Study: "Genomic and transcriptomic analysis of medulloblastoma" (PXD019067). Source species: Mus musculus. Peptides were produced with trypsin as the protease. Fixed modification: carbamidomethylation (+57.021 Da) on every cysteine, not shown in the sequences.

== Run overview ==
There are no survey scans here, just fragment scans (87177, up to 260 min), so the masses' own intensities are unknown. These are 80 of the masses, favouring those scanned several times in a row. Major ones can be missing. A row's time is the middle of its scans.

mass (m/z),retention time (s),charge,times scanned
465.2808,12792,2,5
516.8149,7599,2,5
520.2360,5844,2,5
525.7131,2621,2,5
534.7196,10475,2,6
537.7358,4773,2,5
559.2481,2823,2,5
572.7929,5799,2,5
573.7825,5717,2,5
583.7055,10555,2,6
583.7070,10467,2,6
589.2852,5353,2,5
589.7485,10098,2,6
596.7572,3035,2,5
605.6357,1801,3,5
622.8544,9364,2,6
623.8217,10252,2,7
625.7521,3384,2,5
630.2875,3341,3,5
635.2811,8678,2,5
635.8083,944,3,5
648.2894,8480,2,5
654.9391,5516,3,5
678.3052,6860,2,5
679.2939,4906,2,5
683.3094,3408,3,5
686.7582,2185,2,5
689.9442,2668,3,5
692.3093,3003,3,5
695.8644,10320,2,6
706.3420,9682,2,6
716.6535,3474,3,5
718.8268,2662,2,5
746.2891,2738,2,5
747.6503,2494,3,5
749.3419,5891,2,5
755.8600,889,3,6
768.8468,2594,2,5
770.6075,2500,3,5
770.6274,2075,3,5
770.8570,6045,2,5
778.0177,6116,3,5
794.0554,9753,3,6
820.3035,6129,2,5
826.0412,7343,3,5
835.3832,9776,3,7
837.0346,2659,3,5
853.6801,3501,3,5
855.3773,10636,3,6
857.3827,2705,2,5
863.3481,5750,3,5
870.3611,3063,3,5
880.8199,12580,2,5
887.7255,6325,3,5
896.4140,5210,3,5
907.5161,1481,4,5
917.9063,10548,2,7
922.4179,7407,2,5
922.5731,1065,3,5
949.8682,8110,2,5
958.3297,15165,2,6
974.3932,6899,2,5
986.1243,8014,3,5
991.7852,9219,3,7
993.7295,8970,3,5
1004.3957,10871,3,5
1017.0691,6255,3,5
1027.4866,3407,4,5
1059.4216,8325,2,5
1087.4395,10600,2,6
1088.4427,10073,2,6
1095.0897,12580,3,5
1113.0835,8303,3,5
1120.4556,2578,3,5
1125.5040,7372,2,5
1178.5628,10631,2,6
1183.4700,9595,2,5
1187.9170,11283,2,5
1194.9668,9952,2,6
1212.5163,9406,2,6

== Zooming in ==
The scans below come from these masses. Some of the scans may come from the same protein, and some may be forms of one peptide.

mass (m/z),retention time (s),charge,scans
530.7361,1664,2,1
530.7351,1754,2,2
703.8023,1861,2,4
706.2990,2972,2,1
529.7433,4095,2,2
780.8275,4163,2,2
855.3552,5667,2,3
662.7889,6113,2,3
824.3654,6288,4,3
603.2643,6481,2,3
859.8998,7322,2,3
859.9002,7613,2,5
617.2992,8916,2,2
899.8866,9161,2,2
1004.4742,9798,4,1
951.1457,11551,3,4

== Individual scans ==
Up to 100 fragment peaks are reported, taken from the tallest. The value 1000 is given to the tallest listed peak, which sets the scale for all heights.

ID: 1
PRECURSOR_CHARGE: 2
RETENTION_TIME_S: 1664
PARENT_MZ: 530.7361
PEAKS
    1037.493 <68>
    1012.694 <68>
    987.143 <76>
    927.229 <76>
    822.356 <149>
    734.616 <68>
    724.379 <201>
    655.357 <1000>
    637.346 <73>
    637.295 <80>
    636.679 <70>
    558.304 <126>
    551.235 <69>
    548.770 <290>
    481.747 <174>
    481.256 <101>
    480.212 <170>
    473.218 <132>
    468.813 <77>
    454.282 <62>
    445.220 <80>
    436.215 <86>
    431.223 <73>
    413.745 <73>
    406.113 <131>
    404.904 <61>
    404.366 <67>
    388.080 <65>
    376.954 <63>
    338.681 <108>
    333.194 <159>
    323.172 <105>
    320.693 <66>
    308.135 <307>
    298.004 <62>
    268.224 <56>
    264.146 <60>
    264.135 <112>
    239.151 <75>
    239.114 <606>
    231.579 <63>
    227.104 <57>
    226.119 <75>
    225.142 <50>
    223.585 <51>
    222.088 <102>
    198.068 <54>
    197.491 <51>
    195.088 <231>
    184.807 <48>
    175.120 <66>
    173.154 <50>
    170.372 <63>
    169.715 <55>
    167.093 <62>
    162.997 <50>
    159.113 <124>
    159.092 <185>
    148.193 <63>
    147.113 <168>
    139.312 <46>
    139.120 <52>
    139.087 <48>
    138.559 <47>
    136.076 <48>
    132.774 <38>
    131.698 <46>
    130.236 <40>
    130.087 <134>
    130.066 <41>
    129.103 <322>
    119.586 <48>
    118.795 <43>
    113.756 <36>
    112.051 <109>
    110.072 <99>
Assignments:
- 110.07: H immonium
- 129.10: y1-H2O
- 130.09: y1-NH3
- 147.11: y1
- 159.09: W immonium
- 226.12: int. PQ
- 239.11: b2
- 308.14: b3-H3PO4
- 323.17: int. PPQ
- 333.19: y2
- 406.11: b3
- 431.22: y7-H3PO4(2+)
- 480.21: y7(2+)
- 481.75: parent-H3PO4(2+)
- 558.30: y4
- 655.36: y5
- 724.38: y6-H3PO4
- 822.36: y6
Top candidate: THS[Phospho]PPQWK
Certainty: 99%
From: R3H domain containing 1 (R3hdm1, E9Q9Q2)

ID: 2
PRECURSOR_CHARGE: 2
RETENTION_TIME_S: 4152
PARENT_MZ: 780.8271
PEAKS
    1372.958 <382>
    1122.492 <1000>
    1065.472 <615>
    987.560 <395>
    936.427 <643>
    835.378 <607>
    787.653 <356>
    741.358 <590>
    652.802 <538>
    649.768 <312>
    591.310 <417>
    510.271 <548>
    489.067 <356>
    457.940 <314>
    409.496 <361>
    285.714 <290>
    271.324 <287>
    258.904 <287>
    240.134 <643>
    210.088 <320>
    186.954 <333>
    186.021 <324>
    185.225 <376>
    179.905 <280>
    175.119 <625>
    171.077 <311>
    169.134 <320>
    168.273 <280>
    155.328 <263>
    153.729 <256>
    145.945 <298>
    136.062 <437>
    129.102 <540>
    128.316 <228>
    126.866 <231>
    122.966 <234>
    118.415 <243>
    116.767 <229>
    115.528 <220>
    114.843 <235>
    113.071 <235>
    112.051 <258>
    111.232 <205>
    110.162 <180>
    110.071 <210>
Assignments:
- 175.12: y1
- 591.31: y5
- 652.80: y12-H3PO4(2+)
- 835.38: y7
- 936.43: y8
- 1065.47: y9
- 1122.49: y10
Top candidate: ASS[Phospho]LGETDESSELR
Certainty: 80%
Close rivals: AS[Phospho]SLGETDESSELR, probability 15%
From: Serine/threonine-protein kinase N2 (Pkn2, Q8BWW9)

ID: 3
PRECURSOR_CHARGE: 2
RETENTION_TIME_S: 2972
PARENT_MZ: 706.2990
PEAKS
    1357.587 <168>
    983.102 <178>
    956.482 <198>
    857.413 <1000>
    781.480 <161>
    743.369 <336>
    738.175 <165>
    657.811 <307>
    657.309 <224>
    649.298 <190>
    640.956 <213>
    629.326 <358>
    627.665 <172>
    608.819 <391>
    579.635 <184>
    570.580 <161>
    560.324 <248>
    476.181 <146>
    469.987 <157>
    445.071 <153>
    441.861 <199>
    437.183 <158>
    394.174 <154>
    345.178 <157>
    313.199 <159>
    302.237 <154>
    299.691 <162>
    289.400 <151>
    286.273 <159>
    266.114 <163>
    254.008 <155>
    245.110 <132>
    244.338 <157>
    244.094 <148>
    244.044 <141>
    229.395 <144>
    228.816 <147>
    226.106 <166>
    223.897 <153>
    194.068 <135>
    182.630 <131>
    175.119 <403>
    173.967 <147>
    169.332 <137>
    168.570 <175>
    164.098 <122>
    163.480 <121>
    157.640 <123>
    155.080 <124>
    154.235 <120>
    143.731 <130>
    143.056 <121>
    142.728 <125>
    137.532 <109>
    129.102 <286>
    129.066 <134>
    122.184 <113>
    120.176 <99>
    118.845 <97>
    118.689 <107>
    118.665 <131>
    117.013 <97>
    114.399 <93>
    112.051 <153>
Assignments:
- 175.12: y1
- 244.09: b3-H3PO4
- 629.33: y5
- 657.31: parent-H3PO4(2+)
- 657.81: parent-H3PO4(2+) isotope
- 743.37: y7
- 857.41: y8
- 956.48: y9
Top candidate: S[Phospho]SSNVNGGPELDR
Certainty: 40%
Close rivals: SS[Phospho]SNVNGGPELDR, probability 35%; SSS[Phospho]NVNGGPELDR, probability 20%
From: Serine/threonine-protein kinase DCLK2 (Dclk2, Q6PGN3)

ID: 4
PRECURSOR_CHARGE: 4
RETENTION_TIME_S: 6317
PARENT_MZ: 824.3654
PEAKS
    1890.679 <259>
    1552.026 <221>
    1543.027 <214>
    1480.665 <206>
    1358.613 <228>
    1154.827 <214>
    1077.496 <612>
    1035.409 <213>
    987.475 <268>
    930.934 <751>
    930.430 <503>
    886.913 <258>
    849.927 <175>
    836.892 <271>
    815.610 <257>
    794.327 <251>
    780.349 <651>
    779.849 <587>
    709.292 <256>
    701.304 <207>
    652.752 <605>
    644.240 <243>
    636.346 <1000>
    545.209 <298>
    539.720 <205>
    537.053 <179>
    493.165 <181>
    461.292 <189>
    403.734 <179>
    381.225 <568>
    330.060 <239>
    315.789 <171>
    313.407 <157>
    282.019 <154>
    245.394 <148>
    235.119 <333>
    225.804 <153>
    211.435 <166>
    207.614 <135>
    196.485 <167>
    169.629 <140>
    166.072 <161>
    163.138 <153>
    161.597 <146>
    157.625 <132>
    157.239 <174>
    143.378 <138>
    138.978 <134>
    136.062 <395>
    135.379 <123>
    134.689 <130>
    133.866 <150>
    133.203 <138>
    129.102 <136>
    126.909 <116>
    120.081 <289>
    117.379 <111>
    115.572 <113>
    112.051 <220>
Assignments:
- 120.08: F immonium
- 129.10: y1-H2O
- 381.23: y3
- 636.35: y6
- 652.75: b11-H2O(2+)
- 709.29: b12-H2O(2+)
- 779.85: y15(2+)
- 780.35: y15(2+) isotope
- 886.91: y17(2+)
- 930.43: y18(2+)
- 930.93: y18(2+) isotope
- 1077.50: y10
- 1358.61: y13
Top candidate: T[Phospho]PSELHNDNFSLSTIAEGSHPNDDPSAPHK
Certainty: 45%
Close rivals: TPS[Phospho]ELHNDNFSLSTIAEGSHPNDDPSAPHK, probability 10%
From: Isoform 2 of Chondroitin sulfate proteoglycan 5 (Cspg5, Q71M36-2), if the peptide is right

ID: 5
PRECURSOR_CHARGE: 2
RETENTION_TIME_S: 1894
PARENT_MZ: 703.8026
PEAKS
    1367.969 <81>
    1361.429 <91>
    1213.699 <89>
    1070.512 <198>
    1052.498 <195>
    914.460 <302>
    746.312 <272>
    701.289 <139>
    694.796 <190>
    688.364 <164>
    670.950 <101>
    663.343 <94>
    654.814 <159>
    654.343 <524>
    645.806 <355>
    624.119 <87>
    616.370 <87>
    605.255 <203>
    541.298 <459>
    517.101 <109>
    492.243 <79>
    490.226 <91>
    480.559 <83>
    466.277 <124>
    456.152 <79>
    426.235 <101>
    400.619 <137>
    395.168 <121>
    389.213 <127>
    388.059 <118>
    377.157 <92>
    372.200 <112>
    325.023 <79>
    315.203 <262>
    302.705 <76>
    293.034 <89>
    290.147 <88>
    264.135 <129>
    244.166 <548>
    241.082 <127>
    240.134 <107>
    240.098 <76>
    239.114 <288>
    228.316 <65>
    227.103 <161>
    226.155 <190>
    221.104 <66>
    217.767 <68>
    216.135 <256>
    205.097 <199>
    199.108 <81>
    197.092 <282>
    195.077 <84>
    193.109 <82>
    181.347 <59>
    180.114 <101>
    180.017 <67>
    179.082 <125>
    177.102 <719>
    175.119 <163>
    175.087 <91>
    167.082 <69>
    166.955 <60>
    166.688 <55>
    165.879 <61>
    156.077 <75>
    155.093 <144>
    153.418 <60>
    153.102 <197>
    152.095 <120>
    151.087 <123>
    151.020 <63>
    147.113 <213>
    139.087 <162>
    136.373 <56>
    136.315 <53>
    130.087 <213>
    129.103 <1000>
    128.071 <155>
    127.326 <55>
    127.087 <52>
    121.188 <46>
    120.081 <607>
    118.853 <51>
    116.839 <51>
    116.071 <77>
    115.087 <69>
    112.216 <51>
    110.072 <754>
Assignments:
- 110.07: H immonium
- 175.12: y1
- 221.10: b2-H2O
- 239.11: b2
- 290.15: y2
- 395.17: b4-H3PO4
- 490.23: y4
- 492.24: y9-H3PO4(2+)
- 654.81: parent-H3PO4(2+)
- 688.36: y6
- 694.80: parent-H2O(2+)
- 914.46: y8
- 1070.51: y10-H3PO4
Top candidate: HTSS[Phospho]PEVVAEDR
Certainty: 85%
Close rivals: HTS[Phospho]SPEVVAEDR, probability 15%
From: Rho family-interacting cell polarization regulator 1 (Ripor1, Q68FE6)

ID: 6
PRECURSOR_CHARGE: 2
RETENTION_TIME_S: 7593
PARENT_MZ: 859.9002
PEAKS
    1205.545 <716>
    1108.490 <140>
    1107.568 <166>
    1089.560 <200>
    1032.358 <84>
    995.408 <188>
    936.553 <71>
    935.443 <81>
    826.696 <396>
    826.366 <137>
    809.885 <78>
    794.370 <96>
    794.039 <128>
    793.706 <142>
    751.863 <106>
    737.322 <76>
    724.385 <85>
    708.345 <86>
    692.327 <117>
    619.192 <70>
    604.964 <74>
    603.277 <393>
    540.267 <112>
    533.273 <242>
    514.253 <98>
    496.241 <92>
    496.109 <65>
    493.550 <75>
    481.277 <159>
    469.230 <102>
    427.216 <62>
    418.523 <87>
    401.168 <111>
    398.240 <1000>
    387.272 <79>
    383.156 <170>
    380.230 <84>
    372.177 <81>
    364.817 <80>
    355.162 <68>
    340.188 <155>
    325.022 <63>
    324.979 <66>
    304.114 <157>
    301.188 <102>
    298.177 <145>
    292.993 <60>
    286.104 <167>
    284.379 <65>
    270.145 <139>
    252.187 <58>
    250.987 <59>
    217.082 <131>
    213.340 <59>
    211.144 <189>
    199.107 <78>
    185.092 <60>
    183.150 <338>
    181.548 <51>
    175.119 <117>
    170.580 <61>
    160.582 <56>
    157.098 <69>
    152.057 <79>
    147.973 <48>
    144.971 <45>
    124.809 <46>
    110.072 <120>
Assignments:
- 157.10: int. SP-CO
- 183.15: int. PL-CO
- 185.09: int. SP
- 211.14: int. PL
- 217.08: b2
- 286.10: b3-H2O
- 298.18: int. SPL
- 301.19: y3
- 304.11: b3
- 340.19: int. PLE
- 372.18: int. LEE
- 380.23: y4-H2O
- 383.16: b4-H2O
- 398.24: y4
- 401.17: b4
- 469.23: int. PLEE
- 481.28: y5-H3PO4
- 496.24: b5-H2O
- 514.25: b5
- 540.27: int. PLEEA
- 603.28: y11(2+)
- 708.35: y13(2+)
- 724.39: b7
- 737.32: y7
- 751.86: y14(2+)
- 995.41: y9
- 1107.57: y11-H3PO4
- 1108.49: y10
- 1205.55: y11
Top candidate: TDSPLPLEEAST[Phospho]PPGK
Certainty: 95%
From: Transmembrane protein 115 (Tmem115, Q9WUH1)

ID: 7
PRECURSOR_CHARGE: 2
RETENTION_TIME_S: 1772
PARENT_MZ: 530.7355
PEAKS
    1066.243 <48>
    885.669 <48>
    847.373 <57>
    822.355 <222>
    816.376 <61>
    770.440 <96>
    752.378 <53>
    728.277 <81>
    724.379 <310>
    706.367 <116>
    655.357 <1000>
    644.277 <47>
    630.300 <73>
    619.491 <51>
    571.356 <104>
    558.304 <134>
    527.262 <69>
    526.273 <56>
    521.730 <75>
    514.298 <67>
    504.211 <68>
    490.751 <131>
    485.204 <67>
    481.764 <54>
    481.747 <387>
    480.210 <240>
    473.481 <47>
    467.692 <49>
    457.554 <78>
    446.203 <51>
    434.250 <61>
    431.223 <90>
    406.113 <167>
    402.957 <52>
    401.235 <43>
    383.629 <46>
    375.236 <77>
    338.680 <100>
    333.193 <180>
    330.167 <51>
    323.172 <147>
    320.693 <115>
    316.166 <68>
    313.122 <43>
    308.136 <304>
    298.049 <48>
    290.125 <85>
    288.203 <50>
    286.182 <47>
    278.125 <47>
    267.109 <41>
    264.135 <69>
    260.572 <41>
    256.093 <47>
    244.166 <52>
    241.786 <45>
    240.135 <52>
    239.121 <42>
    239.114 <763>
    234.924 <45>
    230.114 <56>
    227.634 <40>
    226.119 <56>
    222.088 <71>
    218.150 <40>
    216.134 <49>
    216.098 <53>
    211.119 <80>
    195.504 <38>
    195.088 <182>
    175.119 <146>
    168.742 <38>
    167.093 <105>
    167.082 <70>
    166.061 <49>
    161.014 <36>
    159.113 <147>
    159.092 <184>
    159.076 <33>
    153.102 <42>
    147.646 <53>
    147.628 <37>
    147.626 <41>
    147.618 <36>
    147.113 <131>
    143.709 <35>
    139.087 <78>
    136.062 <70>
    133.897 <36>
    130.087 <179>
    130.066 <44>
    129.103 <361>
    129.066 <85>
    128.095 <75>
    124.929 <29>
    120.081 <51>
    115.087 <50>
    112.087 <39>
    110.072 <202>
Same precursor as scan 1, but 2 min later. Shared peaks include scan 1's b2, b3, y1, y2, y4, y5, y6 and y7(2+).
Assignments:
- 110.07: H immonium
- 129.10: y1-H2O
- 130.09: y1-NH3
- 147.11: y1
- 159.09: W immonium
- 211.12: a2
- 226.12: int. PQ
- 239.11: b2
- 308.14: b3-H3PO4
- 316.17: y2-NH3
- 323.17: int. PPQ
- 333.19: y2
- 406.11: b3
- 431.22: y7-H3PO4(2+)
- 480.21: y7(2+)
- 481.75: parent-H3PO4(2+)
- 521.73: parent-H2O(2+)
- 558.30: y4
- 630.30: b6-H3PO4
- 655.36: y5
- 724.38: y6-H3PO4
- 728.28: b6
- 816.38: b7-H3PO4
- 822.36: y6
Top candidate: THS[Phospho]PPQWK
Certainty: 99%
From: R3H domain containing 1 (R3hdm1, E9Q9Q2)

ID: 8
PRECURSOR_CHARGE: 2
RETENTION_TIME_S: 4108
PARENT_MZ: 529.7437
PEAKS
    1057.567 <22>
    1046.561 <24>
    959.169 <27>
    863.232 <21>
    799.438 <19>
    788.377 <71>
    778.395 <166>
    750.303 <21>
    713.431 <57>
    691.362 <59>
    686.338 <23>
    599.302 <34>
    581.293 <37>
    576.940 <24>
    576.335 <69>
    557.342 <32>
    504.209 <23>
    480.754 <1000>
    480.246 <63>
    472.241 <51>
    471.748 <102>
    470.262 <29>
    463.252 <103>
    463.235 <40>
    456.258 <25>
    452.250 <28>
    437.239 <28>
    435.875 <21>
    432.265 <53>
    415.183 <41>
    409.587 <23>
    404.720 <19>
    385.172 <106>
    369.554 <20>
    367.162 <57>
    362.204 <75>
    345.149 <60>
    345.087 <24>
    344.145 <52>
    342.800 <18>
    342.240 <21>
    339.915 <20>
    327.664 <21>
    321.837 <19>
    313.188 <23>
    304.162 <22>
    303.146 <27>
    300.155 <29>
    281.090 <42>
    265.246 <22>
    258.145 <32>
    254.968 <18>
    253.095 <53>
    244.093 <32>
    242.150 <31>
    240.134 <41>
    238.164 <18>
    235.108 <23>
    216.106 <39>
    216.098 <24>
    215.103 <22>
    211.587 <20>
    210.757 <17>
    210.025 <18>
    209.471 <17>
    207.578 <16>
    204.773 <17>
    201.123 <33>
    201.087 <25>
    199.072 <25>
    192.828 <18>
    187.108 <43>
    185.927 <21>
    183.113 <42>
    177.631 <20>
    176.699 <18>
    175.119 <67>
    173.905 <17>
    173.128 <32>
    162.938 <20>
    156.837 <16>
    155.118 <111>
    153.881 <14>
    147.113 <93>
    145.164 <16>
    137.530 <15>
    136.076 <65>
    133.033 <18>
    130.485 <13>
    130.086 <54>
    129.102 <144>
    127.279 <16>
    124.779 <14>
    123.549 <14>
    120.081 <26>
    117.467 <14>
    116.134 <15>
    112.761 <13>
Assignments:
- 129.10: y1-H2O
- 130.09: y1-NH3
- 147.11: y1
- 173.13: int. LS-CO
- 183.11: b2-H3PO4
- 201.12: int. LS
- 216.10: int. SQ
- 253.10: a2
- 258.15: y2-NH3
- 281.09: b2
- 362.20: y3
- 385.17: b4-H3PO4
- 437.24: y8-H2O(2+)
- 463.25: y4
- 480.75: parent-H3PO4(2+)
- 576.34: y5
- 599.30: b6-H3PO4
- 686.34: b7-H3PO4
- 691.36: y6
- 778.40: y7
Top candidate: S[Phospho]LSDLTSQK
Certainty: 99%
From: Friend virus susceptibility protein 1 (Fv1, P70213)

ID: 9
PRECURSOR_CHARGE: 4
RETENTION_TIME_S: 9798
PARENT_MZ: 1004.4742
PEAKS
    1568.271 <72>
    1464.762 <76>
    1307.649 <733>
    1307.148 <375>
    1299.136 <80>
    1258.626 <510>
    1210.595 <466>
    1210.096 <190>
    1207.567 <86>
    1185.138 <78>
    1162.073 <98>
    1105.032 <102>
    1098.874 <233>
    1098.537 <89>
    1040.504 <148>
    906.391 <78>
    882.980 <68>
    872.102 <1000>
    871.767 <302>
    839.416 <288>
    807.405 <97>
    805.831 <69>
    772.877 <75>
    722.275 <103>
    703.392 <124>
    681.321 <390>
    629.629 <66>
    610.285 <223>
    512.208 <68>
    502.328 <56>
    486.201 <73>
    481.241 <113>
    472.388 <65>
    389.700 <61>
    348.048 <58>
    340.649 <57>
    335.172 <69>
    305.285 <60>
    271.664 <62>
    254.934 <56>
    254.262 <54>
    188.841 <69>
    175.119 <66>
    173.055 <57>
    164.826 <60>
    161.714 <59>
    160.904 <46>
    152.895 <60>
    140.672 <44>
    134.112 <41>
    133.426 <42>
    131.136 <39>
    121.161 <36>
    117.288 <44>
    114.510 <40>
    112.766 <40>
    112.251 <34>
Assignments:
- 175.12: y1
- 481.24: int. PPSAQ
- 610.29: int. PPSAQE
- 703.39: y6
- 722.28: b6
- 839.42: y24(3+)
- 871.77: y25(3+)
- 1040.50: y20(2+)
- 1098.54: y32(3+)
- 1098.87: y32(3+) isotope
- 1105.03: y21(2+)
- 1210.10: y23(2+)
- 1210.60: y23(2+) isotope
- 1258.63: y24(2+)
- 1307.15: y25(2+)
- 1307.65: y25(2+) isotope
Top candidate: EQTS[Phospho]PVPPSAQEAPPPLESPRPPGPPATSGCDLAGTWR
Certainty: 50%
Close rivals: EQT[Phospho]SPVPPSAQEAPPPLESPRPPGPPATSGCDLAGTWR, probability 5%
From: Serine/threonine-protein kinase DCLK2 (Dclk2, Q6PGN3), if the peptide is right

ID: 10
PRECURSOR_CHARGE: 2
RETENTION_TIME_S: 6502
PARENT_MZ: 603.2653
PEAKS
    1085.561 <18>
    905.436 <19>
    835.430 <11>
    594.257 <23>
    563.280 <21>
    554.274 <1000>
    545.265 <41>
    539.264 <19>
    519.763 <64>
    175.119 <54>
Assignments: no ion series assigned
Top candidate: no peptide assigned

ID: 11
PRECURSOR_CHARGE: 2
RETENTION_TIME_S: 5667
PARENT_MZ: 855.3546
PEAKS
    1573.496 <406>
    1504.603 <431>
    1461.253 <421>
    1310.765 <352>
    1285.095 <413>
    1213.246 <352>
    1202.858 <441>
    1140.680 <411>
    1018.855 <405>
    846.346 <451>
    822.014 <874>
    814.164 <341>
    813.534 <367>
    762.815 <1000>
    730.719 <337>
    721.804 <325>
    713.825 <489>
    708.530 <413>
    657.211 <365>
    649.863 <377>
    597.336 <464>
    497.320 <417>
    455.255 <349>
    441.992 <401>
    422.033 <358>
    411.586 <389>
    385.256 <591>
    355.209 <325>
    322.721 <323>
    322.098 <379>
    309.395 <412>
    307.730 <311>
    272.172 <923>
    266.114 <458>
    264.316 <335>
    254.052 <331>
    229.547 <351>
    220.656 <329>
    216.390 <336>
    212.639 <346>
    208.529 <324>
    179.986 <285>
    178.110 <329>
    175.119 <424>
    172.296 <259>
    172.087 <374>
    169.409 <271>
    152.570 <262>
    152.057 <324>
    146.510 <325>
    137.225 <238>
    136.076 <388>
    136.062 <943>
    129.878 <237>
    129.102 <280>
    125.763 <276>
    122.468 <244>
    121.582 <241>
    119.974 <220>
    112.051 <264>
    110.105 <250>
Assignments: no ion series assigned
Top candidate: not identified

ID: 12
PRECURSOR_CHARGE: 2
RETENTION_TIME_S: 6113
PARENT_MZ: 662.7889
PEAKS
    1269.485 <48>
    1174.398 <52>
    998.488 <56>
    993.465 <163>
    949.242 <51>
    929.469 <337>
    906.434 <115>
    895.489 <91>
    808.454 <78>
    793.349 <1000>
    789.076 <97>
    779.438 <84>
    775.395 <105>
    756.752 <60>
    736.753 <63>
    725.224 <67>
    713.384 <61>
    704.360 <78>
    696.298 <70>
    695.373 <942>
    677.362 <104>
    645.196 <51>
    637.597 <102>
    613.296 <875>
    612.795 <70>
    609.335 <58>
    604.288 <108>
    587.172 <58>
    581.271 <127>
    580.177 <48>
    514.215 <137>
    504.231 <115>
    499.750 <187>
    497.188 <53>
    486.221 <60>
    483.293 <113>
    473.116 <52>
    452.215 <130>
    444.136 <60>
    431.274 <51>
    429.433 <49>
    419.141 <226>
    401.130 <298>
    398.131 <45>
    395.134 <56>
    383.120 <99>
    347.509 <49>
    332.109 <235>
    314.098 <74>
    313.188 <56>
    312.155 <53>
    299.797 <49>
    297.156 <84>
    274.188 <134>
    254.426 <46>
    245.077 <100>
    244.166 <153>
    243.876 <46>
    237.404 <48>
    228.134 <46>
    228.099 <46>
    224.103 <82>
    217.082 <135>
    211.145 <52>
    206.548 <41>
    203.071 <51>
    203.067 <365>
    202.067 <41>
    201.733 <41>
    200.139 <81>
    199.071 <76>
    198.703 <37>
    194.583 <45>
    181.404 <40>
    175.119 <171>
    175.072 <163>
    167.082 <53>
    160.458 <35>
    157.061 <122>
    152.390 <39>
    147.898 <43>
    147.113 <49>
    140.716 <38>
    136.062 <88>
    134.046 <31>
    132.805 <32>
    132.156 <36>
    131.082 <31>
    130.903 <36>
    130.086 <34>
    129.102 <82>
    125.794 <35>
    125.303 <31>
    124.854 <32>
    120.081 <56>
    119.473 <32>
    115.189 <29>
Assignments:
- 129.10: y1-H2O
- 130.09: y1-NH3
- 147.11: y1
- 175.07: a2
- 199.07: int. ES-H2O
- 203.07: b2
- 211.15: int. LP
- 217.08: int. ES
- 244.17: y2
- 245.08: int. DE
- 313.19: y3-H3PO4
- 314.10: b3-H2O
- 332.11: b3
- 401.13: b4-H2O
- 419.14: b4
- 483.29: y5-H3PO4
- 514.22: b5-H2O
- 581.27: y5
- 695.37: y7-H3PO4
- 696.30: y6
- 793.35: y7
- 808.45: y8-H3PO4
- 895.49: y9-H3PO4
- 906.43: y8
- 993.47: y9
Top candidate: SDESLPDGLS[Phospho]PK
Certainty: 99%
From: RING finger protein 214 (Rnf214, Q8BFU3)

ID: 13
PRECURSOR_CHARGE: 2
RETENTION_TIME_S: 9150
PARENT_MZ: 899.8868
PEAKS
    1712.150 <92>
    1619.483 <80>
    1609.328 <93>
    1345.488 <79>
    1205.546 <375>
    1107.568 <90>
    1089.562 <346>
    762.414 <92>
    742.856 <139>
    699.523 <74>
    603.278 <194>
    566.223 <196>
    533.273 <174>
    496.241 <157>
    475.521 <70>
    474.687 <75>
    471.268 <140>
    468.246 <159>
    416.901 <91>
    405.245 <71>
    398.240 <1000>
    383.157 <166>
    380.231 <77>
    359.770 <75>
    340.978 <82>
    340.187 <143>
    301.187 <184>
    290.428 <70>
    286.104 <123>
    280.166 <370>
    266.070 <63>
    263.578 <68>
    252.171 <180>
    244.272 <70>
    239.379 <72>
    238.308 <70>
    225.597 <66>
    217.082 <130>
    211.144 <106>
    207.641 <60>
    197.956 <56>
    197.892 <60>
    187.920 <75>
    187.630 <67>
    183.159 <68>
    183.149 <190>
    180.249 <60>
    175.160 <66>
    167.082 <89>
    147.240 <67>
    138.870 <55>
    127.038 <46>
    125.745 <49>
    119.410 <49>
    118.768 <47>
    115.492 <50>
Compared with scan 6, the neutral mass is about 79.97 Da heavier. Recurring here: that scan's b2, y3, y4, y11 and y11(2+).
Assignments:
- 217.08: b2
- 286.10: b3-H3PO4
- 301.19: y3
- 340.19: int. PLE
- 380.23: y4-H2O
- 383.16: b4-H3PO4
- 398.24: y4
- 496.24: b5-H3PO4
- 603.28: y11(2+)
- 742.86: y14-H3PO4(2+)
- 1107.57: y11-H3PO4
- 1205.55: y11
Top candidate: TDS[Phospho]PLPLEEAST[Phospho]PPGK
Certainty: 55%
Close rivals: TDS[Phospho]PLPLEEAS[Phospho]TPPGK, probability 35%
From: Transmembrane protein 115 (Tmem115, Q9WUH1)

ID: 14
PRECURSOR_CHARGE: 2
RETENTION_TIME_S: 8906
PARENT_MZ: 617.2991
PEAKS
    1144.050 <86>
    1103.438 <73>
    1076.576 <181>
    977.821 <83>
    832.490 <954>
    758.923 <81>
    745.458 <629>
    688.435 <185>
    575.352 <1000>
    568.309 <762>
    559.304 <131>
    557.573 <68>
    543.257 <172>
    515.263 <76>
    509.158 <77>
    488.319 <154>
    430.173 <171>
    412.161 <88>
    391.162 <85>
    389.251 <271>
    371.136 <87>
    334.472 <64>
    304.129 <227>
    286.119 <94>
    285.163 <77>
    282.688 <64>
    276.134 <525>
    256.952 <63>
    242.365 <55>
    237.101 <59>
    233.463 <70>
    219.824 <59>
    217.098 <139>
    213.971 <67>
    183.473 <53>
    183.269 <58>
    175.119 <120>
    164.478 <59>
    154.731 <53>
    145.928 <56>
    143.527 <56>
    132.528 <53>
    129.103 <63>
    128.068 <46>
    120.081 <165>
Assignments:
- 120.08: F immonium
- 175.12: y1
- 304.13: b3-H3PO4
- 389.25: y3
- 391.16: b4-H3PO4
- 488.32: y4
- 568.31: parent-H3PO4(2+)
- 575.35: y5
- 688.44: y6
- 745.46: y7
- 832.49: y8
Top candidate: SS[Phospho]FSGISVLTR
Certainty: 55%
Close rivals: S[Phospho]SFSGISVLTR, probability 45%
From: R3H domain containing 1 (R3hdm1, E9Q9Q2)

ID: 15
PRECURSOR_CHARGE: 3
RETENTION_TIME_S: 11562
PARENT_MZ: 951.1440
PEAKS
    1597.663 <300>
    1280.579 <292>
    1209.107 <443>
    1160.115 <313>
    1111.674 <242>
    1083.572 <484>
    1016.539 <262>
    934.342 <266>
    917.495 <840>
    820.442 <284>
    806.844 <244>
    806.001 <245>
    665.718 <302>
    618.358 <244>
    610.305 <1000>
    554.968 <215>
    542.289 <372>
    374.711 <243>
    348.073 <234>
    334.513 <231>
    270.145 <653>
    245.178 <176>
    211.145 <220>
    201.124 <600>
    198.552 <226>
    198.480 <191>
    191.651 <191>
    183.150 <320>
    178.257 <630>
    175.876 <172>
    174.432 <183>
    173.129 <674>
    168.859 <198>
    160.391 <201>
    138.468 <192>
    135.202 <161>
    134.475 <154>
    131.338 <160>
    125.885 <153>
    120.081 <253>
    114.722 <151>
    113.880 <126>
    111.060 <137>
Assignments:
- 120.08: F immonium
- 173.13: a2
- 183.15: int. PI-CO
- 201.12: b2
- 211.15: int. PI
- 270.15: b3-H2O
- 542.29: y11-H3PO4(2+)
- 610.31: y6
- 820.44: y8
- 917.50: y9
- 1083.57: y11-H3PO4
- 1160.12: y23-H3PO4(2+)
- 1209.11: y23(2+)
Top candidate: SLSFPILNPALSQSSQPS[Phospho]PPLPGSHGR
Certainty: 60%
From: RING finger protein 214 (Rnf214, Q8BFU3), if the peptide is right

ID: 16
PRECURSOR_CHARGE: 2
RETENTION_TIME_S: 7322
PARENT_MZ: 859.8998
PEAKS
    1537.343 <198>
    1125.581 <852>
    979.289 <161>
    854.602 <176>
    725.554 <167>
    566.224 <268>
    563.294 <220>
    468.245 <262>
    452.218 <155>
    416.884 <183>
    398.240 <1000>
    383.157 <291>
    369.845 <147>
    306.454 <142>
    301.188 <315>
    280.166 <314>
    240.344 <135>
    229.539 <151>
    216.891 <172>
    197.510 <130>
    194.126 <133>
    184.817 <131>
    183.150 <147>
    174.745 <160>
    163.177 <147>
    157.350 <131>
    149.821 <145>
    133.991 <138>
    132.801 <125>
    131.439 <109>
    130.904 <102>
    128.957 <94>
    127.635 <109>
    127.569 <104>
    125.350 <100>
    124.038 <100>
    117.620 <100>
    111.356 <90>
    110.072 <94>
Assignments:
- 301.19: y3
- 383.16: b4-H3PO4
- 398.24: y4
- 563.29: y11(2+)
- 1125.58: y11
Top candidate: TDS[Phospho]PLPLEEASTPPGK
Certainty: 75%
Close rivals: T[Phospho]DSPLPLEEASTPPGK, probability 15%
From: Transmembrane protein 115 (Tmem115, Q9WUH1)

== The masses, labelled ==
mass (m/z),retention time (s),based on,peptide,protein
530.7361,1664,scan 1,THS[Phospho]PPQWK,R3hdm1
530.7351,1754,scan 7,THS[Phospho]PPQWK,R3hdm1
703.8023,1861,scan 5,HTSS[Phospho]PEVVAEDR (site uncertain),Ripor1
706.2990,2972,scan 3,S[Phospho]SSNVNGGPELDR (site uncertain),Dclk2
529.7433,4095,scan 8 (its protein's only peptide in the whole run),S[Phospho]LSDLTSQK,Fv1 (rests on one peptide)
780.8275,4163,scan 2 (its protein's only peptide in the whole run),ASS[Phospho]LGETDESSELR (site uncertain),Pkn2 (rests on one peptide)
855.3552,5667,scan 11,unknown,-
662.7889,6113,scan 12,SDESLPDGLS[Phospho]PK,Rnf214
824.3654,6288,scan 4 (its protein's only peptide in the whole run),T[Phospho]PSELHNDNFSLSTIAEGSHPNDDPSAPHK (only a guess),"Cspg5, if the peptide is right (rests on one peptide)"
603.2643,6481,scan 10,unknown,-
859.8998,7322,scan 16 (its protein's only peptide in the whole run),TDS[Phospho]PLPLEEASTPPGK (site uncertain),Tmem115 (rests on one peptide)
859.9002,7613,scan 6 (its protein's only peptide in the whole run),TDSPLPLEEAST[Phospho]PPGK,Tmem115 (rests on one peptide)
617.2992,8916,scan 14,SS[Phospho]FSGISVLTR (site uncertain),R3hdm1
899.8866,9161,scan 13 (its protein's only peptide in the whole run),TDS[Phospho]PLPLEEAST[Phospho]PPGK (site uncertain),Tmem115 (rests on one peptide)
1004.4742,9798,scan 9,EQTS[Phospho]PVPPSAQEAPPPLESPRPPGPPATSGCDLAGTWR (uncertain),"Dclk2, if the peptide is right"
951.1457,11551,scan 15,SLSFPILNPALSQSSQPS[Phospho]PPLPGSHGR (uncertain),"Rnf214, if the peptide is right"

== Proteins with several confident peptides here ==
- Scans 1, 7 and 14: 2 peptides of R3H domain containing 1 (R3hdm1, E9Q9Q2). These scans cover residues 380-390 and 879-886 of its 1135 residues.